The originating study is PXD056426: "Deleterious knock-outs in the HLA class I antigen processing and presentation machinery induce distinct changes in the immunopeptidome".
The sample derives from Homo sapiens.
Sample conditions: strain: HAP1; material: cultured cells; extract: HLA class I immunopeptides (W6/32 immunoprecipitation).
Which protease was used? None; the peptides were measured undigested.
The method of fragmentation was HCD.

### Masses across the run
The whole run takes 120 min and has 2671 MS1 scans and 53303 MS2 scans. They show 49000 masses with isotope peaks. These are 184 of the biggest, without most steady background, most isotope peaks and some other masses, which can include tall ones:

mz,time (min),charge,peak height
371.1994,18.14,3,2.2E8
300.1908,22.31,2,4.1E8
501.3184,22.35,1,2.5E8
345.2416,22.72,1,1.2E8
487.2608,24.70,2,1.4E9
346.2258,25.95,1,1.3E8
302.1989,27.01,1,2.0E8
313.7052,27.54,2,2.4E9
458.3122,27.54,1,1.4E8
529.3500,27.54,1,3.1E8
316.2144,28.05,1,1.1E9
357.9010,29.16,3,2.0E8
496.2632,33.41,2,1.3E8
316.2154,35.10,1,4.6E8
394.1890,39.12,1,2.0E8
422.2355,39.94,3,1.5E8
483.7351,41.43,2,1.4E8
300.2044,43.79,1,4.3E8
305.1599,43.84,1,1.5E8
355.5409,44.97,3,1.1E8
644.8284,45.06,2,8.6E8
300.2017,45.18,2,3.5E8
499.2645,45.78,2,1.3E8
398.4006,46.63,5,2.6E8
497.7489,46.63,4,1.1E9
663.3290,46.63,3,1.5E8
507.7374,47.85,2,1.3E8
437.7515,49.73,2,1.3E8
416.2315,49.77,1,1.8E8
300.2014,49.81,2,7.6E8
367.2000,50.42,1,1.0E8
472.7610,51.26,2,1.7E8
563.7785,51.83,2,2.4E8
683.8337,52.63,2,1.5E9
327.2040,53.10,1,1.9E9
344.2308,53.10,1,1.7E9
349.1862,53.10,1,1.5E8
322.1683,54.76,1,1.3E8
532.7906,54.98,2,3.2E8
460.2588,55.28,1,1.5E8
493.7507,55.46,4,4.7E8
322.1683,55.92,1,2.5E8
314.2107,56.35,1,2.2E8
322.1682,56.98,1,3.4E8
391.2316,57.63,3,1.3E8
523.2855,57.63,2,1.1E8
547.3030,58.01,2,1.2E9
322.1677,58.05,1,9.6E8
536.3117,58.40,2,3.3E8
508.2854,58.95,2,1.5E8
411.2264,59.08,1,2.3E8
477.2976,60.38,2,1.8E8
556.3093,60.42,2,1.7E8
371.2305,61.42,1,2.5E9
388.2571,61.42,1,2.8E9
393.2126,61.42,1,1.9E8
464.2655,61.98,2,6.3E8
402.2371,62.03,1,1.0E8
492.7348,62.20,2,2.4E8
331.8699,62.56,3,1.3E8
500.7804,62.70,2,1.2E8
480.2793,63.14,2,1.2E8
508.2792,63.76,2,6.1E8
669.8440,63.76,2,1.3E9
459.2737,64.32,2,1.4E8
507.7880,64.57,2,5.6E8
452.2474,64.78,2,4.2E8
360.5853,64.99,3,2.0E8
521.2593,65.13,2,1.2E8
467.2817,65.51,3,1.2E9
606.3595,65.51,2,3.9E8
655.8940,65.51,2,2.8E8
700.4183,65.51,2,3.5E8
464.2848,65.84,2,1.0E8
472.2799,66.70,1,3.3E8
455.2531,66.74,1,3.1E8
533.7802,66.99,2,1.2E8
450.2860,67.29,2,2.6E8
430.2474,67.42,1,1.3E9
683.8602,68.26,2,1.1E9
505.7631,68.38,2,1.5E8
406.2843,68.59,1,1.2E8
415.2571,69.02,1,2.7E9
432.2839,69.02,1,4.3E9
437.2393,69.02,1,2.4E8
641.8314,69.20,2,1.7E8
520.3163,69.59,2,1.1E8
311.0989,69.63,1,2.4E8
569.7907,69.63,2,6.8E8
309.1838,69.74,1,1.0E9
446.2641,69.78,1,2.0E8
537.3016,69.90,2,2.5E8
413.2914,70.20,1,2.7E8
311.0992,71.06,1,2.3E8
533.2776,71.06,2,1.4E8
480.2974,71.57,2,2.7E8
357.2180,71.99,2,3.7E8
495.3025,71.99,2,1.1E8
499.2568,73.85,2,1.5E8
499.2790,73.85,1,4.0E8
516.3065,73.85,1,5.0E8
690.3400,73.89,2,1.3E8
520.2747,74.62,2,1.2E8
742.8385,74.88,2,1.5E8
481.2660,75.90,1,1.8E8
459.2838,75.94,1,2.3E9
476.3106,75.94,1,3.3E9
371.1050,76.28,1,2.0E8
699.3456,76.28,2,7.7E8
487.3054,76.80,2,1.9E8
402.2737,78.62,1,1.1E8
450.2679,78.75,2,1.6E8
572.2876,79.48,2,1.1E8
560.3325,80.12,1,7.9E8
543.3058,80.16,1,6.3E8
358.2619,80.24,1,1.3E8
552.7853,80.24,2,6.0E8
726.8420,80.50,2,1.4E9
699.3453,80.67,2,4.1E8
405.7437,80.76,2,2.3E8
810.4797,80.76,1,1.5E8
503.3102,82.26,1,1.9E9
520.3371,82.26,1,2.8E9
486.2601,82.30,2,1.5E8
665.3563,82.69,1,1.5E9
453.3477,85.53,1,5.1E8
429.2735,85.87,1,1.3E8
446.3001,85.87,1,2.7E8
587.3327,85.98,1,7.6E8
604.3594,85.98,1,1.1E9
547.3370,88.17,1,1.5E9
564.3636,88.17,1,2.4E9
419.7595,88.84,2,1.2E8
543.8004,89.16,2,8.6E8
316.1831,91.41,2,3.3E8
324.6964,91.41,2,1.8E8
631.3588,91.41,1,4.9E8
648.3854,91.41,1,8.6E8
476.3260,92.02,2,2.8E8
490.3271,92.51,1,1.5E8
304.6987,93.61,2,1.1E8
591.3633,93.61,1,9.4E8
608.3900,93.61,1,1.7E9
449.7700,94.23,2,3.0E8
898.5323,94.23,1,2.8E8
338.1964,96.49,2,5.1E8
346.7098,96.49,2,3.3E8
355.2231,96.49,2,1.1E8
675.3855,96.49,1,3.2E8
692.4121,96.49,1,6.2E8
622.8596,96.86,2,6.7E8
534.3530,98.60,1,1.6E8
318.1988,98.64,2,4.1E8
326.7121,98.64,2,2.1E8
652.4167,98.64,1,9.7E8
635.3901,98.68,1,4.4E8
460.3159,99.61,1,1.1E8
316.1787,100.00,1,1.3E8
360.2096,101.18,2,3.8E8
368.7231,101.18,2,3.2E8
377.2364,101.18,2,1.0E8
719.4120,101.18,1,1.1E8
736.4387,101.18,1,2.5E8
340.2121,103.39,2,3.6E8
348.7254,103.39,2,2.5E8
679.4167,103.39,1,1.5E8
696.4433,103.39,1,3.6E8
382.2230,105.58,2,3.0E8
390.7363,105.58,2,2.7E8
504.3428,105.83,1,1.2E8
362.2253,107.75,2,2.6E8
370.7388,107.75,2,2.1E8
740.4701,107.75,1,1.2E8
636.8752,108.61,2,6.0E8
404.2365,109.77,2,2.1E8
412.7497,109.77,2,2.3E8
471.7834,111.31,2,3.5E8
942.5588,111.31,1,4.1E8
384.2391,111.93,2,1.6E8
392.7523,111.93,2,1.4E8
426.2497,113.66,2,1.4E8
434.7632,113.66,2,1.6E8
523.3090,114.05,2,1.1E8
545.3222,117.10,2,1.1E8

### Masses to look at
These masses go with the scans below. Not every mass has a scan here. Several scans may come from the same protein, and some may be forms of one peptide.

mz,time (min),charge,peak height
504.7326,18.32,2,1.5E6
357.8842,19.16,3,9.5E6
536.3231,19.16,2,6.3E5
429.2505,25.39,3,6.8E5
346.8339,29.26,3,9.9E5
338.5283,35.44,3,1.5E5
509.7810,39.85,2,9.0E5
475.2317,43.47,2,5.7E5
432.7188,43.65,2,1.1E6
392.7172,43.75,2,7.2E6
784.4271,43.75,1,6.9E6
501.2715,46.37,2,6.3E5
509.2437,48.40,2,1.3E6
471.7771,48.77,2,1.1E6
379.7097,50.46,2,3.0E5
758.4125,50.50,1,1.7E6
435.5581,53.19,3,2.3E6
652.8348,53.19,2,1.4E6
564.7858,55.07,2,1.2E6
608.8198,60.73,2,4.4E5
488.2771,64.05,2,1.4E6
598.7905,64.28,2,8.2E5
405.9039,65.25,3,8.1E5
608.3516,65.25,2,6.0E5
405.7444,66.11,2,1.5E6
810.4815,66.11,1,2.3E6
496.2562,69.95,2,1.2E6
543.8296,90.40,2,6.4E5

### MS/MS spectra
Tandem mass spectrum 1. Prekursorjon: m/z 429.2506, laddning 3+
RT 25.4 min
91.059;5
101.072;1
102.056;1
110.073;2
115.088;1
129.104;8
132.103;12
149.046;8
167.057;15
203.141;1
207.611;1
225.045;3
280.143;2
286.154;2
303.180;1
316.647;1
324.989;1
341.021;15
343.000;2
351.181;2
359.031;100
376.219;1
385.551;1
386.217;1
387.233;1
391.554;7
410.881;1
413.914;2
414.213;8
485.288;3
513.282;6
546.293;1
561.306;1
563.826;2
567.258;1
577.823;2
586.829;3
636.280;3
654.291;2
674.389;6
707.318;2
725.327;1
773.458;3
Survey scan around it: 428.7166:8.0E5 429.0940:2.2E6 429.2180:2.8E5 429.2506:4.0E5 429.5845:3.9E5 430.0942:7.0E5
Assignment: REQVVKREEL
Confidence: 99%
Protein: Aldo-keto reductase family 1 member B1 (AKR1B1, P15121)
Ion assignments: Q immonium 101.072, E immonium 102.056, y1 132.103, b3++ 207.611, b2 286.154, a3 386.217, y6++ 387.233, b3 414.213, a4 485.288, b4 513.282, y4 546.293, b9++ 577.823, y5 674.389, y6 773.458

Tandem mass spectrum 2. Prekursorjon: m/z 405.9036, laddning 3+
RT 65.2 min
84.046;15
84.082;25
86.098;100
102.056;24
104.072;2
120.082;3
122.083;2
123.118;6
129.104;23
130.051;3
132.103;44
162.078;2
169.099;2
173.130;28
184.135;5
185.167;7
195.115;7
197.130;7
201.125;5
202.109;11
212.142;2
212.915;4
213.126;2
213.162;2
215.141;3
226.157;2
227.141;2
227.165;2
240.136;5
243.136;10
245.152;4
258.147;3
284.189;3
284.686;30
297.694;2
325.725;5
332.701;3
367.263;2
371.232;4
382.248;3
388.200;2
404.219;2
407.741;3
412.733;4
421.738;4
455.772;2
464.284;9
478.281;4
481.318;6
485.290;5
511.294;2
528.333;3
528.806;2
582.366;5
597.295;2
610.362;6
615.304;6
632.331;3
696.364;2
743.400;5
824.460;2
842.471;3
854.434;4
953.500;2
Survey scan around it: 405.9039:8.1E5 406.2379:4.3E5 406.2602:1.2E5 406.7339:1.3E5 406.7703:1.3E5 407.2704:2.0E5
Assignment: KELEDKVIEL
Confidence: 99%
Protein: Band 4.1-like protein 3 (EPB41L3, Q9Y2J2)
Ion assignments: E-H2O immonium 84.046, K-NH3 immonium 84.082, L/I immonium 86.098, E immonium 102.056, y1 132.103, b2-H2O 240.136, y2-H2O 243.136, b2 258.147, b3 371.232, b7-H2O++ 412.733, b7++ 421.738, b8++ 478.281, b5-H2O 597.295, b5 615.304, b6 743.400, b7-H2O 824.460, b7 842.471

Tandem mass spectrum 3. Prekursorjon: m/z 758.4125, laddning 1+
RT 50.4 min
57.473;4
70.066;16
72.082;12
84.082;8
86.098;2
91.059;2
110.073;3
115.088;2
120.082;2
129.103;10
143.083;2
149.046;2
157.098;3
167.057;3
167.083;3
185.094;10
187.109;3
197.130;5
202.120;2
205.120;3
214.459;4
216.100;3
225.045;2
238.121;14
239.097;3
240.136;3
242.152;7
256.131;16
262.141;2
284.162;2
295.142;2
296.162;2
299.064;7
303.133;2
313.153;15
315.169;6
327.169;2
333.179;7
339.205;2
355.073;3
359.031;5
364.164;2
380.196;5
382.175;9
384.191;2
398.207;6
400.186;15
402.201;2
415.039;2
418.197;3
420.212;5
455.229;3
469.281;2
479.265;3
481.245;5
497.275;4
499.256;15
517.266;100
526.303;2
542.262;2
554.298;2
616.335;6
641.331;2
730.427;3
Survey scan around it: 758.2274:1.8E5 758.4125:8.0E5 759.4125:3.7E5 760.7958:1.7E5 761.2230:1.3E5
Assignment: AAVPSAGSV
Confidence: 99%
Protein: Protein scribble homolog (SCRIB, Q14160)
Ion assignments: P immonium 70.066, V immonium 72.082, a2 115.088, b2 143.083, int PS-CO 157.098, int PS-H2O 167.083, int PS 185.094, y2-H2O 187.109, int VP 197.130, y2 205.120, int SAG 216.100, int PSA-H2O 238.121, b3 242.152, int PSA 256.131, y3 262.141, int VPS 284.162, int SAGS 303.133, int PSAG 313.153, y4-H2O 315.169, y4 333.179, b4 339.205, int PSAGS 400.186, y5-H2O 402.201, y5 420.212, a6 469.281, b6-H2O 479.265, b6 497.275, y6-H2O 499.256, y6 517.266, a7 526.303, b7 554.298, y7 616.335, b8 641.331

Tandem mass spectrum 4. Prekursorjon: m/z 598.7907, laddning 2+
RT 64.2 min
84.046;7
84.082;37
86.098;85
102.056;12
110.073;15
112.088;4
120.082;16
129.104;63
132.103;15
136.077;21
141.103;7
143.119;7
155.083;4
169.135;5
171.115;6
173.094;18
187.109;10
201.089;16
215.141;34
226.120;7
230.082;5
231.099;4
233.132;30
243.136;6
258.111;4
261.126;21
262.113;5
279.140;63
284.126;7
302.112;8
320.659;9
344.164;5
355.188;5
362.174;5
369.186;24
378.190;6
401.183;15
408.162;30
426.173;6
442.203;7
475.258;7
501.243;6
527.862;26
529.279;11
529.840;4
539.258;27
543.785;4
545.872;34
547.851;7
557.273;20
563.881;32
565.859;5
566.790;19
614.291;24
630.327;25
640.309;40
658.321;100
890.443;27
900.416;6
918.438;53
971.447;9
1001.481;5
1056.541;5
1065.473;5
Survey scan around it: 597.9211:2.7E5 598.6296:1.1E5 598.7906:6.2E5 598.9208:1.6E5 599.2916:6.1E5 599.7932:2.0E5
Assignment: REDGVTPYM[+15.9949]I
Confidence: 99%
Protein: Translationally-controlled tumor protein (TPT1, P13693)
Ion assignments: E-H2O immonium 84.046, L/I immonium 86.098, E immonium 102.056, R-NH3 immonium 112.088, y1 132.103, Y immonium 136.077, y2-CH4SO 215.141, y2-H2O 261.126, y2 279.140, b6-H2O++ 320.659, int TPY-H2O 344.164, int TPY 362.174, b7-H2O++ 369.186, b7++ 378.190, b3 401.183, int PYM[+15.9949] 408.162, y3 442.203, y4-CH4SO 475.258, a5 529.279, y4 539.258, b5 557.273, prec-CH4SO++ 566.790, a6 630.327, y5 640.309, b6 658.321, a8 890.443, b8 918.438, b9-CH4SO 1001.481, b9 1065.473

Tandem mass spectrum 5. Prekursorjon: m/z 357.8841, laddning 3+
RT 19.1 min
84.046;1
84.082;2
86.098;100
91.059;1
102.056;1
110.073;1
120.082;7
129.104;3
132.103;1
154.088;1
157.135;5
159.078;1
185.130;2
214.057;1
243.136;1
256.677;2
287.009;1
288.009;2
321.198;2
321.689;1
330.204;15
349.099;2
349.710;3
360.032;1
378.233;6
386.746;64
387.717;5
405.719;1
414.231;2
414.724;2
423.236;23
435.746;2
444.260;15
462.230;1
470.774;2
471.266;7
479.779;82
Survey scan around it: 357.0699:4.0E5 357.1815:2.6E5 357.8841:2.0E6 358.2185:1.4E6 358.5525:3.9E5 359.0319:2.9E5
Assignment: IADARRKEL
Confidence: 98%
Protein: ATP-dependent DNA/RNA helicase DHX36 (DHX36, Q9H2U1)
Ion assignments: E-H2O immonium 84.046, K-NH3 immonium 84.082, L/I immonium 86.098, E immonium 102.056, y1 132.103, a2 157.135, b2 185.130, y2-H2O 243.136, y6-NH3++ 378.233, y6++ 386.746, y7-NH3++ 435.746, y7++ 444.260, b8++ 470.774, y8-NH3++ 471.266, y8++ 479.779

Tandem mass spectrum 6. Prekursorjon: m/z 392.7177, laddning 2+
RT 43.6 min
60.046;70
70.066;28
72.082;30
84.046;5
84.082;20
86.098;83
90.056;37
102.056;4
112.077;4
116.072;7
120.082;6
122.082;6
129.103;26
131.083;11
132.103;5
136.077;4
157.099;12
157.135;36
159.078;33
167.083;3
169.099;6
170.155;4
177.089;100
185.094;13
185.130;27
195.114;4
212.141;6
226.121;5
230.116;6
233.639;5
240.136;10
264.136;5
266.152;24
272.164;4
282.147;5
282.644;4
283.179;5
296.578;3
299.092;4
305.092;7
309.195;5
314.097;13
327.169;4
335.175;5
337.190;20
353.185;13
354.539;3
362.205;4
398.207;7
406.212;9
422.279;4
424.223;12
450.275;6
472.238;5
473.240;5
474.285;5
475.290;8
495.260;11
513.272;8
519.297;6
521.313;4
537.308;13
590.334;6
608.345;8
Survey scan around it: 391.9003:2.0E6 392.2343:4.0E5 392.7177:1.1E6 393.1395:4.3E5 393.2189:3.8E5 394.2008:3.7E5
Assignment: LASPPAASA
Confidence: 99%
Protein: Transmembrane protein 59-like (TMEM59L, Q9UK28)
Ion assignments: S immonium 60.046, P immonium 70.066, L/I immonium 86.098, y1 90.056, int SP-CO 157.099, a2 157.135, y2-H2O 159.078, int SP-H2O 167.083, int PA 169.099, y2 177.089, int SP 185.094, b2 185.130, int PP 195.114, y3-H2O 230.116, int PAA 240.136, int SPP-H2O 264.136, int PPA 266.152, b3 272.164, int SPP 282.147, int PAAS 327.169, int PPAA 337.190, int ASPP 353.185, y5-H2O 398.207, int PPAAS 424.223, y6-H2O 495.260, y6 513.272, b6-H2O 519.297, b6 537.308, b7-H2O 590.334, b7 608.345

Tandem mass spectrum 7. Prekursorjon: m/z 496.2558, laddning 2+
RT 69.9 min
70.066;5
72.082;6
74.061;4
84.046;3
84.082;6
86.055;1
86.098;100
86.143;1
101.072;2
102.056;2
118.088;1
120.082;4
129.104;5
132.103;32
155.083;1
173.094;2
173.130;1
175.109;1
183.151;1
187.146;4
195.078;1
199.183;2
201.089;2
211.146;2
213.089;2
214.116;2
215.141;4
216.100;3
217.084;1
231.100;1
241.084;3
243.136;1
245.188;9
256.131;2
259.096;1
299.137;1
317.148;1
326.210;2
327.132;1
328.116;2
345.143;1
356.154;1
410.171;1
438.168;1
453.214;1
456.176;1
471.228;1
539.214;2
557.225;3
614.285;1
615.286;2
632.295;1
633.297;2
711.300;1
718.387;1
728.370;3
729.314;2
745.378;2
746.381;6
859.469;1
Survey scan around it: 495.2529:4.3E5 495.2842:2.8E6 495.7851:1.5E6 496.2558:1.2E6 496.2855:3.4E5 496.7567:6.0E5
Assignment: EESQTATLL
Confidence: 90%
Protein: Rab9 effector protein with kelch motifs (RABEPK, Q7Z6M1)
Ion assignments: T immonium 74.061, E-H2O immonium 84.046, L/I immonium 86.098, Q immonium 101.072, a1 102.056, y1 132.103, int TA-H2O 155.083, int TA 173.094, int TL-CO 187.146, int TL 215.141, int SQ 216.100, int ES 217.084, a2 231.100, b2-H2O 241.084, y2 245.188, b2 259.096, int SQT-H2O 299.137, int SQT 317.148, int ESQ-H2O 327.132, b3-H2O 328.116, int ESQ 345.143, b4-H2O 456.176, b5-H2O 557.225, b7-H2O 729.314

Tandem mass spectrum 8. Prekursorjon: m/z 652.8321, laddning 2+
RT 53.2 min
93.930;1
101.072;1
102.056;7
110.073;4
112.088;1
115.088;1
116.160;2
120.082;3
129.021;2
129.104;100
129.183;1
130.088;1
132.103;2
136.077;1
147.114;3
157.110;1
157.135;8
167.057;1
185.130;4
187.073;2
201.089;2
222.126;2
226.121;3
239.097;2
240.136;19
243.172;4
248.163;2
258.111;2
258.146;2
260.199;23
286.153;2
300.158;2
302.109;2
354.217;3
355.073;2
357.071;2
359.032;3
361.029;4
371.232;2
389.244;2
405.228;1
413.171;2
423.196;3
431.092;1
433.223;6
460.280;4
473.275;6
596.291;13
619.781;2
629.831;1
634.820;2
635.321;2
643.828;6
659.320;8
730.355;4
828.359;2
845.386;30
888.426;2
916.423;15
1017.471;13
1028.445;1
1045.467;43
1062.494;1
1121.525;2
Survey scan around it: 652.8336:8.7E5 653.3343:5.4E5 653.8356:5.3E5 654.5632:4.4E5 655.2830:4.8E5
Assignment: REFPEADAEKL
Confidence: 99%
Protein: Histone-lysine N-methyltransferase 2D (KMT2D, O14686)
Ion assignments: E immonium 102.056, R-NH3 immonium 112.088, F immonium 120.082, y1 132.103, int AD 187.073, int EA 201.089, int EK-H2O 240.136, y2-NH3 243.172, int ADA 258.111, int EK 258.146, y2 260.199, b2 286.153, y3-H2O 371.232, y3 389.244, a3 405.228, int PEAD 413.171, b7++ 423.196, b3 433.223, y4 460.280, prec-H2O++ 643.828, b5 659.320, b6 730.355, b7-NH3 828.359, b7 845.386, a8 888.426, b8 916.423, a9 1017.471, b9-NH3 1028.445, b9 1045.467

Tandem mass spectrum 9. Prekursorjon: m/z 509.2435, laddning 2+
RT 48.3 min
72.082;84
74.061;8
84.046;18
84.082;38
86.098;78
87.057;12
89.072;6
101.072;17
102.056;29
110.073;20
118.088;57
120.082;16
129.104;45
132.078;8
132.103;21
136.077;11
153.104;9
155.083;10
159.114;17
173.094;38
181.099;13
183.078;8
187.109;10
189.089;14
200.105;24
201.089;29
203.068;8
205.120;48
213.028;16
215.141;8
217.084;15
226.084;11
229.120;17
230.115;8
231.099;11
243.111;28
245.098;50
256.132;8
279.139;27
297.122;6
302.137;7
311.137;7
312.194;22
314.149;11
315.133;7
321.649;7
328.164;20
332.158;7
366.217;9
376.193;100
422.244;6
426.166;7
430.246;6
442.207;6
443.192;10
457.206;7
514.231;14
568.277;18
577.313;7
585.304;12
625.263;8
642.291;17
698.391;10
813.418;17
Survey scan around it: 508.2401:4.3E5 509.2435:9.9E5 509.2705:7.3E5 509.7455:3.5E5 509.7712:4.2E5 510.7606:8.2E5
Assignment: AENQAQPM[+15.9949]L
Confidence: 99%
Protein: Protein scribble homolog (SCRIB, Q14160)
Ion assignments: E-H2O immonium 84.046, L/I immonium 86.098, N immonium 87.057, Q immonium 101.072, E immonium 102.056, y1 132.103, a2 173.094, b2-H2O 183.078, b2 201.089, y2-CH4SO 215.141, y2 279.139, b3-H2O 297.122, y3-CH4SO 312.194, int NQA 314.149, b3 315.133, int QAQ 328.164, y3 376.193, b4-NH3 426.166, int NQAQ 442.207, b4 443.192, b5 514.231, b6-NH3 625.263, b6 642.291

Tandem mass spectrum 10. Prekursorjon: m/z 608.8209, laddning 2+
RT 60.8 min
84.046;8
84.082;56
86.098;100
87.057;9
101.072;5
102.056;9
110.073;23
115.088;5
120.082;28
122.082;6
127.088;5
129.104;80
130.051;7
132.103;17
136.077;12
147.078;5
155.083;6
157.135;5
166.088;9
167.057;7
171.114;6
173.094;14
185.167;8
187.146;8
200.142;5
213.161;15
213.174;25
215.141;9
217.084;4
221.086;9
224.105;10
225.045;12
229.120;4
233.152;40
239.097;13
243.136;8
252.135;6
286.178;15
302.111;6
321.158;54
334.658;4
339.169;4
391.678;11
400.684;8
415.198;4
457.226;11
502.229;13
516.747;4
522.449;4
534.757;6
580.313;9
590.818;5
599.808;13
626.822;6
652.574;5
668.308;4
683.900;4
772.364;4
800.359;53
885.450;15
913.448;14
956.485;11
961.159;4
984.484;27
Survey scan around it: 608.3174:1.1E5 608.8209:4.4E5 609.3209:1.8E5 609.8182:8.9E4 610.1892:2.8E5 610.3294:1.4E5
Assignment: REESPSNLATL
Confidence: 99%
Protein: Protein HID1 (HID1, Q8IV36)
Ion assignments: E-H2O immonium 84.046, L/I immonium 86.098, N immonium 87.057, E immonium 102.056, y1 132.103, y2-H2O 215.141, y2 233.152, y3-H2O 286.178, b6-H2O++ 334.658, b7-H2O++ 391.678, b7++ 400.684, b3 415.198, b8++ 457.226, b4 502.229, b10-NH3++ 534.757, prec-H2O++ 599.808, b6-H2O 668.308, a7 772.364, b7 800.359, a8 885.450, b8 913.448, a9 956.485, b9 984.484

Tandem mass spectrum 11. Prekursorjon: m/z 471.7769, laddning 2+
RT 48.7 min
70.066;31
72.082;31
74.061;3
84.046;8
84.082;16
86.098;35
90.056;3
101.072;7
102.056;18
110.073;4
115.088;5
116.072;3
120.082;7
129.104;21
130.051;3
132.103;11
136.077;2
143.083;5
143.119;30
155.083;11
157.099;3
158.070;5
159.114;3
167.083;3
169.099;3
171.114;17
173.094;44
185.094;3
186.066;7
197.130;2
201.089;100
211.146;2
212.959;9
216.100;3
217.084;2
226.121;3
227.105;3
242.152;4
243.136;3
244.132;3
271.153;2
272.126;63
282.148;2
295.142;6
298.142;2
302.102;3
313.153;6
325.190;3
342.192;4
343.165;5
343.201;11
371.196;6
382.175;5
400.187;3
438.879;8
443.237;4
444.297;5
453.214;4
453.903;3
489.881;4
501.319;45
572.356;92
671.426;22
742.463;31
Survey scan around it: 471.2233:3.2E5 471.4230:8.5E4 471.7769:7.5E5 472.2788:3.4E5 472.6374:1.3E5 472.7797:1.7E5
Assignment: AEAVAGGRVL
Confidence: 99%
Protein: SUMO-activating enzyme subunit 2 (UBA2, Q9UBT2)
Ion assignments: V immonium 72.082, E-H2O immonium 84.046, L/I immonium 86.098, E immonium 102.056, y1 132.103, int AV-CO 143.119, int AV 171.114, a2 173.094, b2 201.089, int AVA 242.152, a3 244.132, int GGR 271.153, b3 272.126, int AGGR 342.192, a4 343.201, b4 371.196, y4 444.297, y5 501.319, y6 572.356, y7 671.426, y8 742.463

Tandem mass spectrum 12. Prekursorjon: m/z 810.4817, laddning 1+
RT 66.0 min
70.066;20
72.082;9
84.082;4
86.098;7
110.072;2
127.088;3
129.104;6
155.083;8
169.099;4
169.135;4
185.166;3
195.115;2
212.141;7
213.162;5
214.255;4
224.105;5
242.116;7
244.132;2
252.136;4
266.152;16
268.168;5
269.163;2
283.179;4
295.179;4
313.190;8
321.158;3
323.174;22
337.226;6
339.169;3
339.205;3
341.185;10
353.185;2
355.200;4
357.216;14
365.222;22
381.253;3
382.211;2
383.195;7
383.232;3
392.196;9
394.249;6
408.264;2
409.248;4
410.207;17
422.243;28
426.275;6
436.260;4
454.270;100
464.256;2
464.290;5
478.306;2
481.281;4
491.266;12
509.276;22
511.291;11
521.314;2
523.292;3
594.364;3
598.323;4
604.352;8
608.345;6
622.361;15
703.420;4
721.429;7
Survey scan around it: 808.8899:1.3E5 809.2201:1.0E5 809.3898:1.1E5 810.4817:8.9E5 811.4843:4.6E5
Assignment: VLSGPPAVA
Confidence: 99%
Protein: Slit homolog 3 protein (SLIT3, O75094)
Ion assignments: P immonium 70.066, V immonium 72.082, L/I immonium 86.098, a2 185.166, b2 213.162, int SGP-H2O 224.105, int SGP 242.116, int GPP 252.136, int PPA 266.152, int PAV 268.168, int GPPA 323.174, int SGPP 339.169, b4-H2O 339.205, int LSGP 355.200, b4 357.216, int PPAV 365.222, a5 426.275, b5-H2O 436.260, b5 454.270, y6 511.291, a7 594.364, y7 598.323, b7-H2O 604.352, b7 622.361, b8-H2O 703.420, b8 721.429

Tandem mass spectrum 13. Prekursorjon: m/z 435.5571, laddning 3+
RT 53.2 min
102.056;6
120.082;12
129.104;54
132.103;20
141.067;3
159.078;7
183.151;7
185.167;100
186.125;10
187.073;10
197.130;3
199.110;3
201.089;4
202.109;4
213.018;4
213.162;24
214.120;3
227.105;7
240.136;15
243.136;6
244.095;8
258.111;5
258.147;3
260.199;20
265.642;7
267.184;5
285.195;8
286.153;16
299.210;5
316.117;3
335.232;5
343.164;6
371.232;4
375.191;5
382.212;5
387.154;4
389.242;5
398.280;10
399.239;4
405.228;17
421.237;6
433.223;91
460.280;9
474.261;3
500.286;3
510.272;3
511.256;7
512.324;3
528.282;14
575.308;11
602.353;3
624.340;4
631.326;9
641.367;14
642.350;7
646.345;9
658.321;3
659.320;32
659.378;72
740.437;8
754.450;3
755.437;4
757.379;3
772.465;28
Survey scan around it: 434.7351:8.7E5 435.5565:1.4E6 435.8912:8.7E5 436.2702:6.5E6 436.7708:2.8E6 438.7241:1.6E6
The same neutral mass as scan 8, at another charge and at about the same time. Shared peaks include scan 8's b2, b3, b5, y1, y2, y3 and y4.
Assignment: REFPEADAEKL
Confidence: 99%
Protein: Histone-lysine N-methyltransferase 2D (KMT2D, O14686)
Ion assignments: E immonium 102.056, F immonium 120.082, y1 132.103, int ADA 258.111, y2 260.199, b4++ 265.642, b2 286.153, int EAD 316.117, y3-H2O 371.232, int EADA 387.154, y3 389.242, a3 405.228, b3 433.223, y4 460.280, y5 575.308, a5 631.326, y6 646.345, b5 659.320, y7-H2O 757.379

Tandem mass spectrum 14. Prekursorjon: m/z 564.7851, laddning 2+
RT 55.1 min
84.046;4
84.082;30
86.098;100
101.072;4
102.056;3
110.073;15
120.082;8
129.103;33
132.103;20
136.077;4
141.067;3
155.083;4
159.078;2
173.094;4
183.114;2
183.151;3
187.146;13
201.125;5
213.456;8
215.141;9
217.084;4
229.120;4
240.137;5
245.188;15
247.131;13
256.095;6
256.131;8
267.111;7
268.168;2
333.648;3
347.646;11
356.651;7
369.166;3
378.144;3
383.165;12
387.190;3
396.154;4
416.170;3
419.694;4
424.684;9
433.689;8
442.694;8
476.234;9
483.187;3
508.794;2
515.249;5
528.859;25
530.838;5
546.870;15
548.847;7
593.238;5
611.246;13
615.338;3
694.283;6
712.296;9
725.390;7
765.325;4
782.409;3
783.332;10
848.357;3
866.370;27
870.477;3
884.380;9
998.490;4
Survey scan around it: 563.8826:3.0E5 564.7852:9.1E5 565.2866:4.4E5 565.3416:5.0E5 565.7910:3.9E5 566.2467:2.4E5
Against scan 7, the neutral mass is about 137.06 Da heavier. Recurring here: scan 7's y1 and y2. Moved by the same mass: that scan's b2 to 396.154 (b3 here).
Assignment: HEESQTATLL
Confidence: 99%
Protein: Rab9 effector protein with kelch motifs (RABEPK, Q7Z6M1)
Ion assignments: E-H2O immonium 84.046, L/I immonium 86.098, Q immonium 101.072, E immonium 102.056, H immonium 110.073, y1 132.103, int TA-H2O 155.083, int TA 173.094, int TL-CO 187.146, int TL 215.141, int ES 217.084, y2 245.188, b2 267.111, b6-H2O++ 347.646, b6++ 356.651, b3-H2O 378.144, b7-H2O++ 383.165, b3 396.154, b8-H2O++ 433.689, b8++ 442.694, b4 483.187, b5-H2O 593.238, b5 611.246, b6-H2O 694.283, b6 712.296, b7-H2O 765.325, b7 783.332, b8-H2O 866.370, b8 884.380
Probable second peptide in the scan: KEQEPIGTDL, charge 2, m/z 565.30; its peaks: y2 247.131, b4 515.249, y6 615.338, b6 725.390, b7 782.409, b9 998.490

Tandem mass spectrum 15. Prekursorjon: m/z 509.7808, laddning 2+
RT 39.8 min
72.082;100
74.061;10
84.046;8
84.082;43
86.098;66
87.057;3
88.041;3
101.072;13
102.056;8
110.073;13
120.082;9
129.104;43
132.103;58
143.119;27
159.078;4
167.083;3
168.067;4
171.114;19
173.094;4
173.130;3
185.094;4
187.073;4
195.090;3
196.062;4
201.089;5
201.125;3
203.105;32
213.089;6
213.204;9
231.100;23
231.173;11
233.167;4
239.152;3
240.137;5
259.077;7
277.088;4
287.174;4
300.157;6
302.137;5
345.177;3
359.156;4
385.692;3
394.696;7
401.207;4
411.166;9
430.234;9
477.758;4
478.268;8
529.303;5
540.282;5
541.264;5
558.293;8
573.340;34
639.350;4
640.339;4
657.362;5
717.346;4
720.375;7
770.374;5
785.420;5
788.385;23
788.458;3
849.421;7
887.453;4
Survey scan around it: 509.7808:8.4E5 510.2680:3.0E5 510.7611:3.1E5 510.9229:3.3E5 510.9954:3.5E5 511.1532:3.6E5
Assignment: TEQKTEAVL
Confidence: 99%
Protein: Zinc finger protein 462 (ZNF462, Q96JM2)
Ion assignments: V immonium 72.082, a1 74.061, E-H2O immonium 84.046, K-NH3 immonium 84.082, L/I immonium 86.098, Q immonium 101.072, E immonium 102.056, y1 132.103, int AV-CO 143.119, int AV 171.114, int EA-CO 173.094, int EA 201.089, a2 203.105, b2-H2O 213.089, b2 231.100, y2 231.173, int EAV 300.157, int TEA 302.137, b3 359.156, b7-H2O++ 385.692, b7++ 394.696, int TEAV 401.207, int KTEA 430.234, b6 717.346, b7-H2O 770.374, b7 788.385, y7 788.458, b8 887.453

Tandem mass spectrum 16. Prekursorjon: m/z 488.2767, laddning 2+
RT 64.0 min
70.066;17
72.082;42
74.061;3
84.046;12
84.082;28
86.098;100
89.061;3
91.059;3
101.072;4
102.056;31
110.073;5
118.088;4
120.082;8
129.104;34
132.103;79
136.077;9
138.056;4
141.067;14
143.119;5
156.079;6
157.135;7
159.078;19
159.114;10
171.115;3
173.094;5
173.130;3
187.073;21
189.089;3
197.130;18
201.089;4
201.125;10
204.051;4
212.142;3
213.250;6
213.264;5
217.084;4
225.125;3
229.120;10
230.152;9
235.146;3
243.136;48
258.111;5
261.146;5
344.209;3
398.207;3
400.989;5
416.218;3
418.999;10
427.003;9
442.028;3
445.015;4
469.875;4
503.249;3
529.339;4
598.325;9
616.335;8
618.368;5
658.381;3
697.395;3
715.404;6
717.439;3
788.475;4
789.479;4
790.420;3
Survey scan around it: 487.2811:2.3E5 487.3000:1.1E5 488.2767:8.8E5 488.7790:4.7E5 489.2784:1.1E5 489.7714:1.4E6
Assignment: GETKSIVEL
Confidence: 99%
Protein: Zinc finger protein basonuclin-1 (BNC1, Q01954) (or a close relative)
Ion assignments: V immonium 72.082, T immonium 74.061, E-H2O immonium 84.046, K-NH3 immonium 84.082, L/I immonium 86.098, E immonium 102.056, y1 132.103, a2 159.078, int SI-CO 173.130, b2 187.073, int SI 201.125, int TK-H2O 212.142, int VE 229.120, int TK 230.152, y2-H2O 243.136, y2 261.146, b4-H2O 398.207, b4 416.218, b5 503.249, b6-H2O 598.325, b6 616.335, b7-H2O 697.395, b7 715.404, y7 789.479

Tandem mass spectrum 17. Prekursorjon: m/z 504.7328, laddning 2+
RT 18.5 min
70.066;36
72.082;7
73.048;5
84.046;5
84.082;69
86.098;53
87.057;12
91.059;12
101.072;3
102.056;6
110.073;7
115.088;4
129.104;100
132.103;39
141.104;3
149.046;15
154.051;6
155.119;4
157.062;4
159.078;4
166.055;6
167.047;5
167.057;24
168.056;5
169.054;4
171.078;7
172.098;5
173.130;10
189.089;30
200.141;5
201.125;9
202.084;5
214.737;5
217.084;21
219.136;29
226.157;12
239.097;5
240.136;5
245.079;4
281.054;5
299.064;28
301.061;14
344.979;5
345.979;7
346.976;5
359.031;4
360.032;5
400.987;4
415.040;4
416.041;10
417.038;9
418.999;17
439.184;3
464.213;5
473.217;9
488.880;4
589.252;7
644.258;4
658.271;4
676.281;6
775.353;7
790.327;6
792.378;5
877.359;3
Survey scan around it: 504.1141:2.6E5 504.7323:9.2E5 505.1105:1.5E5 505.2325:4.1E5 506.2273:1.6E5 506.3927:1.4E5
Assignment: SEKEDSNSL
Confidence: 99%
Protein: Rab9 effector protein with kelch motifs (RABEPK, Q7Z6M1)
Ion assignments: E-H2O immonium 84.046, K-NH3 immonium 84.082, L/I immonium 86.098, N immonium 87.057, E immonium 102.056, y1 132.103, a2 189.089, y2-H2O 201.125, b2 217.084, y2 219.136, b8++ 439.184, b5 589.252, b6-H2O 658.271, b6 676.281, y7-NH3 775.353, b7 790.327, y7 792.378, b8 877.359

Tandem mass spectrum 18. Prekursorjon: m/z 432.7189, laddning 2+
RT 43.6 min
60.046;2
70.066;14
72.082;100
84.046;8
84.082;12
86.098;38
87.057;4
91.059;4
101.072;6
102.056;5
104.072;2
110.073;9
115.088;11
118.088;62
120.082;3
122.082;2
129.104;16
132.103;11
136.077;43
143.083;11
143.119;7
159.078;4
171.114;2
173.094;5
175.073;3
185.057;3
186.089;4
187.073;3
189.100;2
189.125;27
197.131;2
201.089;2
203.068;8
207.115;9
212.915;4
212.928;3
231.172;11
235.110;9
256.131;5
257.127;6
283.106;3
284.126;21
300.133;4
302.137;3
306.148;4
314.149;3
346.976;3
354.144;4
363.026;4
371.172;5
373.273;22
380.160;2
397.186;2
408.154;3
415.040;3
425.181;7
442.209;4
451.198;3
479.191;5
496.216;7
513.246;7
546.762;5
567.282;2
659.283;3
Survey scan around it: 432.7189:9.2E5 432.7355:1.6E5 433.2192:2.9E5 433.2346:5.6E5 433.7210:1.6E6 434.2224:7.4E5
Assignment: AANGQAYAV
Confidence: 99%
Protein: Pleckstrin homology domain-containing family B member 2 (PLEKHB2, Q96CS7)
Ion assignments: V immonium 72.082, Q-NH3 immonium 84.046, N immonium 87.057, Q immonium 101.072, a2 115.088, y1 118.088, Y immonium 136.077, b2 143.083, y2-H2O 171.114, int AN 186.089, y2 189.125, int AY-CO 207.115, int AY 235.110, b3 257.127, int NGQ 300.133, int AYA 306.148, b4 314.149, int ANGQ 371.172, b5-NH3 425.181, b5 442.209, b6-NH3 496.216, b6 513.246, b7-NH3 659.283

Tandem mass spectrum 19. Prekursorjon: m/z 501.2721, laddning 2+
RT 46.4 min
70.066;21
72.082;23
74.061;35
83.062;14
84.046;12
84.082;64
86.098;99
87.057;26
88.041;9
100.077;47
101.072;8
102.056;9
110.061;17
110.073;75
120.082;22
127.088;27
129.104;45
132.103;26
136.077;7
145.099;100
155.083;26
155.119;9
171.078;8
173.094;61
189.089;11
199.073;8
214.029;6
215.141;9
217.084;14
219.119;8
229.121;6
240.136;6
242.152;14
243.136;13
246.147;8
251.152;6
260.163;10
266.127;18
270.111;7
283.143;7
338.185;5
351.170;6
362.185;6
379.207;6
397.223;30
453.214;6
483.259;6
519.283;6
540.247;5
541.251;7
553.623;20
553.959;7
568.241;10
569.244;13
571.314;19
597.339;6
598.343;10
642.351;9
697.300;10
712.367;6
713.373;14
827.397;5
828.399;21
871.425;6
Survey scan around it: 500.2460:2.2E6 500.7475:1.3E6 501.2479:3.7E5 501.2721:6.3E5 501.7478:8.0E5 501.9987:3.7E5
Assignment: KEELAANNL
Confidence: 99%
Protein: Protein BEX4 (BEX4, Q9NWD9)
Ion assignments: E-H2O immonium 84.046, K-NH3 immonium 84.082, L/I immonium 86.098, N immonium 87.057, E immonium 102.056, y1 132.103, y2-NH3 229.121, b2-H2O 240.136, y2 246.147, b4-NH3 483.259, b5 571.314, y6-NH3 598.343, b6 642.351

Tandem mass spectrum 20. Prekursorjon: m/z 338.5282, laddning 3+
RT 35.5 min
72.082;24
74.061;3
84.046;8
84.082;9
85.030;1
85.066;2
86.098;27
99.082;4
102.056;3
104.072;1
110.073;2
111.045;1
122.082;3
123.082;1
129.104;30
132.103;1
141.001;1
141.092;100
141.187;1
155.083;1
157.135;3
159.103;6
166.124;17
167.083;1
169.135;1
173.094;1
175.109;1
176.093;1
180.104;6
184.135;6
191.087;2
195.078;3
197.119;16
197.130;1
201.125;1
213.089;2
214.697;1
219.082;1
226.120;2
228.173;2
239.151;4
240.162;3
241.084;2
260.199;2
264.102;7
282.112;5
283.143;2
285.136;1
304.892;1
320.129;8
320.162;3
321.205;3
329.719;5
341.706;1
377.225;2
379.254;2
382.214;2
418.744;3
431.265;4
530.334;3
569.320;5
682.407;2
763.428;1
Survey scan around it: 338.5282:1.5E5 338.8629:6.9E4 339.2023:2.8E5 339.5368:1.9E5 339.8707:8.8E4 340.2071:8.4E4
Assignment: LM[+15.9949]AITRHGV
Confidence: 99%
Protein: DNA-directed RNA polymerase II subunit RPB1 (POLR2A, P24928)
Ion assignments: V immonium 72.082, T immonium 74.061, L/I immonium 86.098, H immonium 110.073, y2 175.109, b2-CH4SO 197.130, y6++ 341.706, y7++ 377.225, y5 569.320, y6 682.407

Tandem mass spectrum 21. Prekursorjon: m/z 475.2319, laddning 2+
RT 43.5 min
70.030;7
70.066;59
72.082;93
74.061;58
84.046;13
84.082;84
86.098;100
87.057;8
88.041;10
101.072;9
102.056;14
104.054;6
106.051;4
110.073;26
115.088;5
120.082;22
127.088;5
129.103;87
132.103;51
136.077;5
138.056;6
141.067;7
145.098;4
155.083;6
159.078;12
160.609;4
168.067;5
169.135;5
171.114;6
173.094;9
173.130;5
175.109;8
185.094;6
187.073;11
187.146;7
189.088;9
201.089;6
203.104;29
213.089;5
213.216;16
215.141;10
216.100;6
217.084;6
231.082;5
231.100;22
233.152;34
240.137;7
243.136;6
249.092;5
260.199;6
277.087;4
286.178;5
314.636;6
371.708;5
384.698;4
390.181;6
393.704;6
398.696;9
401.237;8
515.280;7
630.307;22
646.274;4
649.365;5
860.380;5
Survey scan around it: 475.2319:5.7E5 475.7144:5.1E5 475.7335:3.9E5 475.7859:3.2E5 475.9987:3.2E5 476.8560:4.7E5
Assignment: TEAENTATL
Confidence: 99%
Protein: Phosphoenolpyruvate carboxykinase [GTP], mitochondrial (PCK2, Q16822)
Ion assignments: a1 74.061, E-H2O immonium 84.046, L/I immonium 86.098, N immonium 87.057, E immonium 102.056, y1 132.103, a2 203.104, b2-H2O 213.089, y2-H2O 215.141, b2 231.100, y2 233.152, y3-H2O 286.178, y6-H2O 630.307, b6 646.274

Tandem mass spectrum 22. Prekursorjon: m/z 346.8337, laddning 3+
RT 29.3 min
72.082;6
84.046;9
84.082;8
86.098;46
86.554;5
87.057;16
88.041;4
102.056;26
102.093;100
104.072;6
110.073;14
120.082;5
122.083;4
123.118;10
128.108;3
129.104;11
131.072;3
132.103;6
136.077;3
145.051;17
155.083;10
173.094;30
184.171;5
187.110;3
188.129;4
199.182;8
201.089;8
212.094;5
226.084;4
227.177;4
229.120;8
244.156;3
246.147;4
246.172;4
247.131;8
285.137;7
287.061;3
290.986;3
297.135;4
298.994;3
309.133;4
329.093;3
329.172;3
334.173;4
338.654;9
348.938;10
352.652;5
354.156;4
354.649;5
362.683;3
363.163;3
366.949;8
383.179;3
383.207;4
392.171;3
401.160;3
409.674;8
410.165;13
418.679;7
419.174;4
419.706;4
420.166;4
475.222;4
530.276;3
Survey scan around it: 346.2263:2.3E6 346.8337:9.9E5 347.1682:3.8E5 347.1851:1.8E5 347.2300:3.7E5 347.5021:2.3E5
Assignment: AENGHFHNL
Confidence: 99%
Protein: GDNF-inducible zinc finger protein 1 (GZF1, Q9H116)
Ion assignments: E-H2O immonium 84.046, L/I immonium 86.098, N immonium 87.057, E immonium 102.056, H immonium 110.073, F immonium 120.082, y1 132.103, a2 173.094, b2 201.089, y2-NH3 229.120, y2 246.147, int NGH 309.133, y5++ 334.173, y6++ 362.683, y3 383.207, y7++ 419.706, y8-H2O++ 475.222, y4 530.276

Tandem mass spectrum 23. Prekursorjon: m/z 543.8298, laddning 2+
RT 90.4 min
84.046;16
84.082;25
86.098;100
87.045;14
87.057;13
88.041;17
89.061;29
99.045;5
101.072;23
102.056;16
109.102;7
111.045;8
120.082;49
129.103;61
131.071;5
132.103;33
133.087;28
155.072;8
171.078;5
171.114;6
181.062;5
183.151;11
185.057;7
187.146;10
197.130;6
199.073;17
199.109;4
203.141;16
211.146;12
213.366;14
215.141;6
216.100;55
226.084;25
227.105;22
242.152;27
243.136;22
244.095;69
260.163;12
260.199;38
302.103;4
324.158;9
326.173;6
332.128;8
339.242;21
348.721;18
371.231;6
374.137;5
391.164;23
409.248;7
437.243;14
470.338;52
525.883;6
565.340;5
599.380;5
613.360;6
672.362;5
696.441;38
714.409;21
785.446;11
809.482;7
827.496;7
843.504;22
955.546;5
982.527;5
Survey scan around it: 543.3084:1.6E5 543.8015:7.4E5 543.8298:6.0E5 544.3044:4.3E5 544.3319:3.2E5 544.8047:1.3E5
Assignment: KEILETIQL
Confidence: 99%
Protein: Peroxisomal ATPase PEX6 (PEX6, Q13608)
Ion assignments: E-H2O immonium 84.046, K-NH3 immonium 84.082, L/I immonium 86.098, Q immonium 101.072, E immonium 102.056, y1 132.103, y2-H2O 242.152, y2-NH3 243.136, y2 260.163, b3 371.231, b5 613.360, b6 714.409, b7-H2O 809.482, b7 827.496, b8 955.546
Probable second peptide in the scan: NEFPEPIKL, charge 2, m/z 543.80; its peaks: b2 244.095, y2 260.199, b3 391.164, y4 470.338, y5 599.380, y6 696.441, y7 843.504

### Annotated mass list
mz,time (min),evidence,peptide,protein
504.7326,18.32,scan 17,SEKEDSNSL,RABEPK
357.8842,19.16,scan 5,IADARRKEL,DHX36
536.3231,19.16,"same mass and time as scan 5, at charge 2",IADARRKEL,DHX36
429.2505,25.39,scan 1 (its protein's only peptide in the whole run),REQVVKREEL,AKR1B1 (rests on one peptide)
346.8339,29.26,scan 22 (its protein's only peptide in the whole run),AENGHFHNL,GZF1 (rests on one peptide)
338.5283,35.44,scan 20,LM[+15.9949]AITRHGV,POLR2A
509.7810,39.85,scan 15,TEQKTEAVL,ZNF462
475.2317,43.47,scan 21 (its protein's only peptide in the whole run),TEAENTATL,PCK2 (rests on one peptide)
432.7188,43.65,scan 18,AANGQAYAV,PLEKHB2
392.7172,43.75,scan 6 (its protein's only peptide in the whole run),LASPPAASA,TMEM59L (rests on one peptide)
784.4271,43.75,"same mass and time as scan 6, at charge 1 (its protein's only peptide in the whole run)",LASPPAASA,TMEM59L (rests on one peptide)
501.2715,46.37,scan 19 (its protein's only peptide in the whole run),KEELAANNL,BEX4 (rests on one peptide)
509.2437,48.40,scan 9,AENQAQPM[+15.9949]L,SCRIB
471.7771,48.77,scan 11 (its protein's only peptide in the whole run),AEAVAGGRVL,UBA2 (rests on one peptide)
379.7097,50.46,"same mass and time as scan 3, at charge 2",AAVPSAGSV,SCRIB
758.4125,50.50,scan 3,AAVPSAGSV,SCRIB
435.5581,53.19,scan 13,REFPEADAEKL,KMT2D
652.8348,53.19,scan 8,REFPEADAEKL,KMT2D
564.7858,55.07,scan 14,HEESQTATLL,RABEPK
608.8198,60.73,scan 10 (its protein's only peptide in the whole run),REESPSNLATL,HID1 (rests on one peptide)
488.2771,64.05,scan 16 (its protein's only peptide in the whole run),GETKSIVEL,BNC1 (or a close relative) (rests on one peptide)
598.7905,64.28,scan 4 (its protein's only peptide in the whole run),REDGVTPYM[+15.9949]I,TPT1 (rests on one peptide)
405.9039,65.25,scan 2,KELEDKVIEL,EPB41L3
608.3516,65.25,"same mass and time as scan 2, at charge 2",KELEDKVIEL,EPB41L3
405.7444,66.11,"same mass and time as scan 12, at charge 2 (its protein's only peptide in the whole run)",VLSGPPAVA,SLIT3 (rests on one peptide)
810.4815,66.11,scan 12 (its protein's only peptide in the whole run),VLSGPPAVA,SLIT3 (rests on one peptide)
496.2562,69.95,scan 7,EESQTATLL,RABEPK
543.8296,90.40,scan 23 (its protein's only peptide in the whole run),KEILETIQL,PEX6 (rests on one peptide)

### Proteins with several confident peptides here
- Scans 3 and 9: 2 peptides of Protein scribble homolog (SCRIB, Q14160). These scans cover residues 388-396 and 1272-1280 of its 1655 residues.
- Scans 7, 14 and 17: 3 peptides of Rab9 effector protein with kelch motifs (RABEPK, Q7Z6M1). These scans cover residues 309-317 and 340-349 of its 372 residues.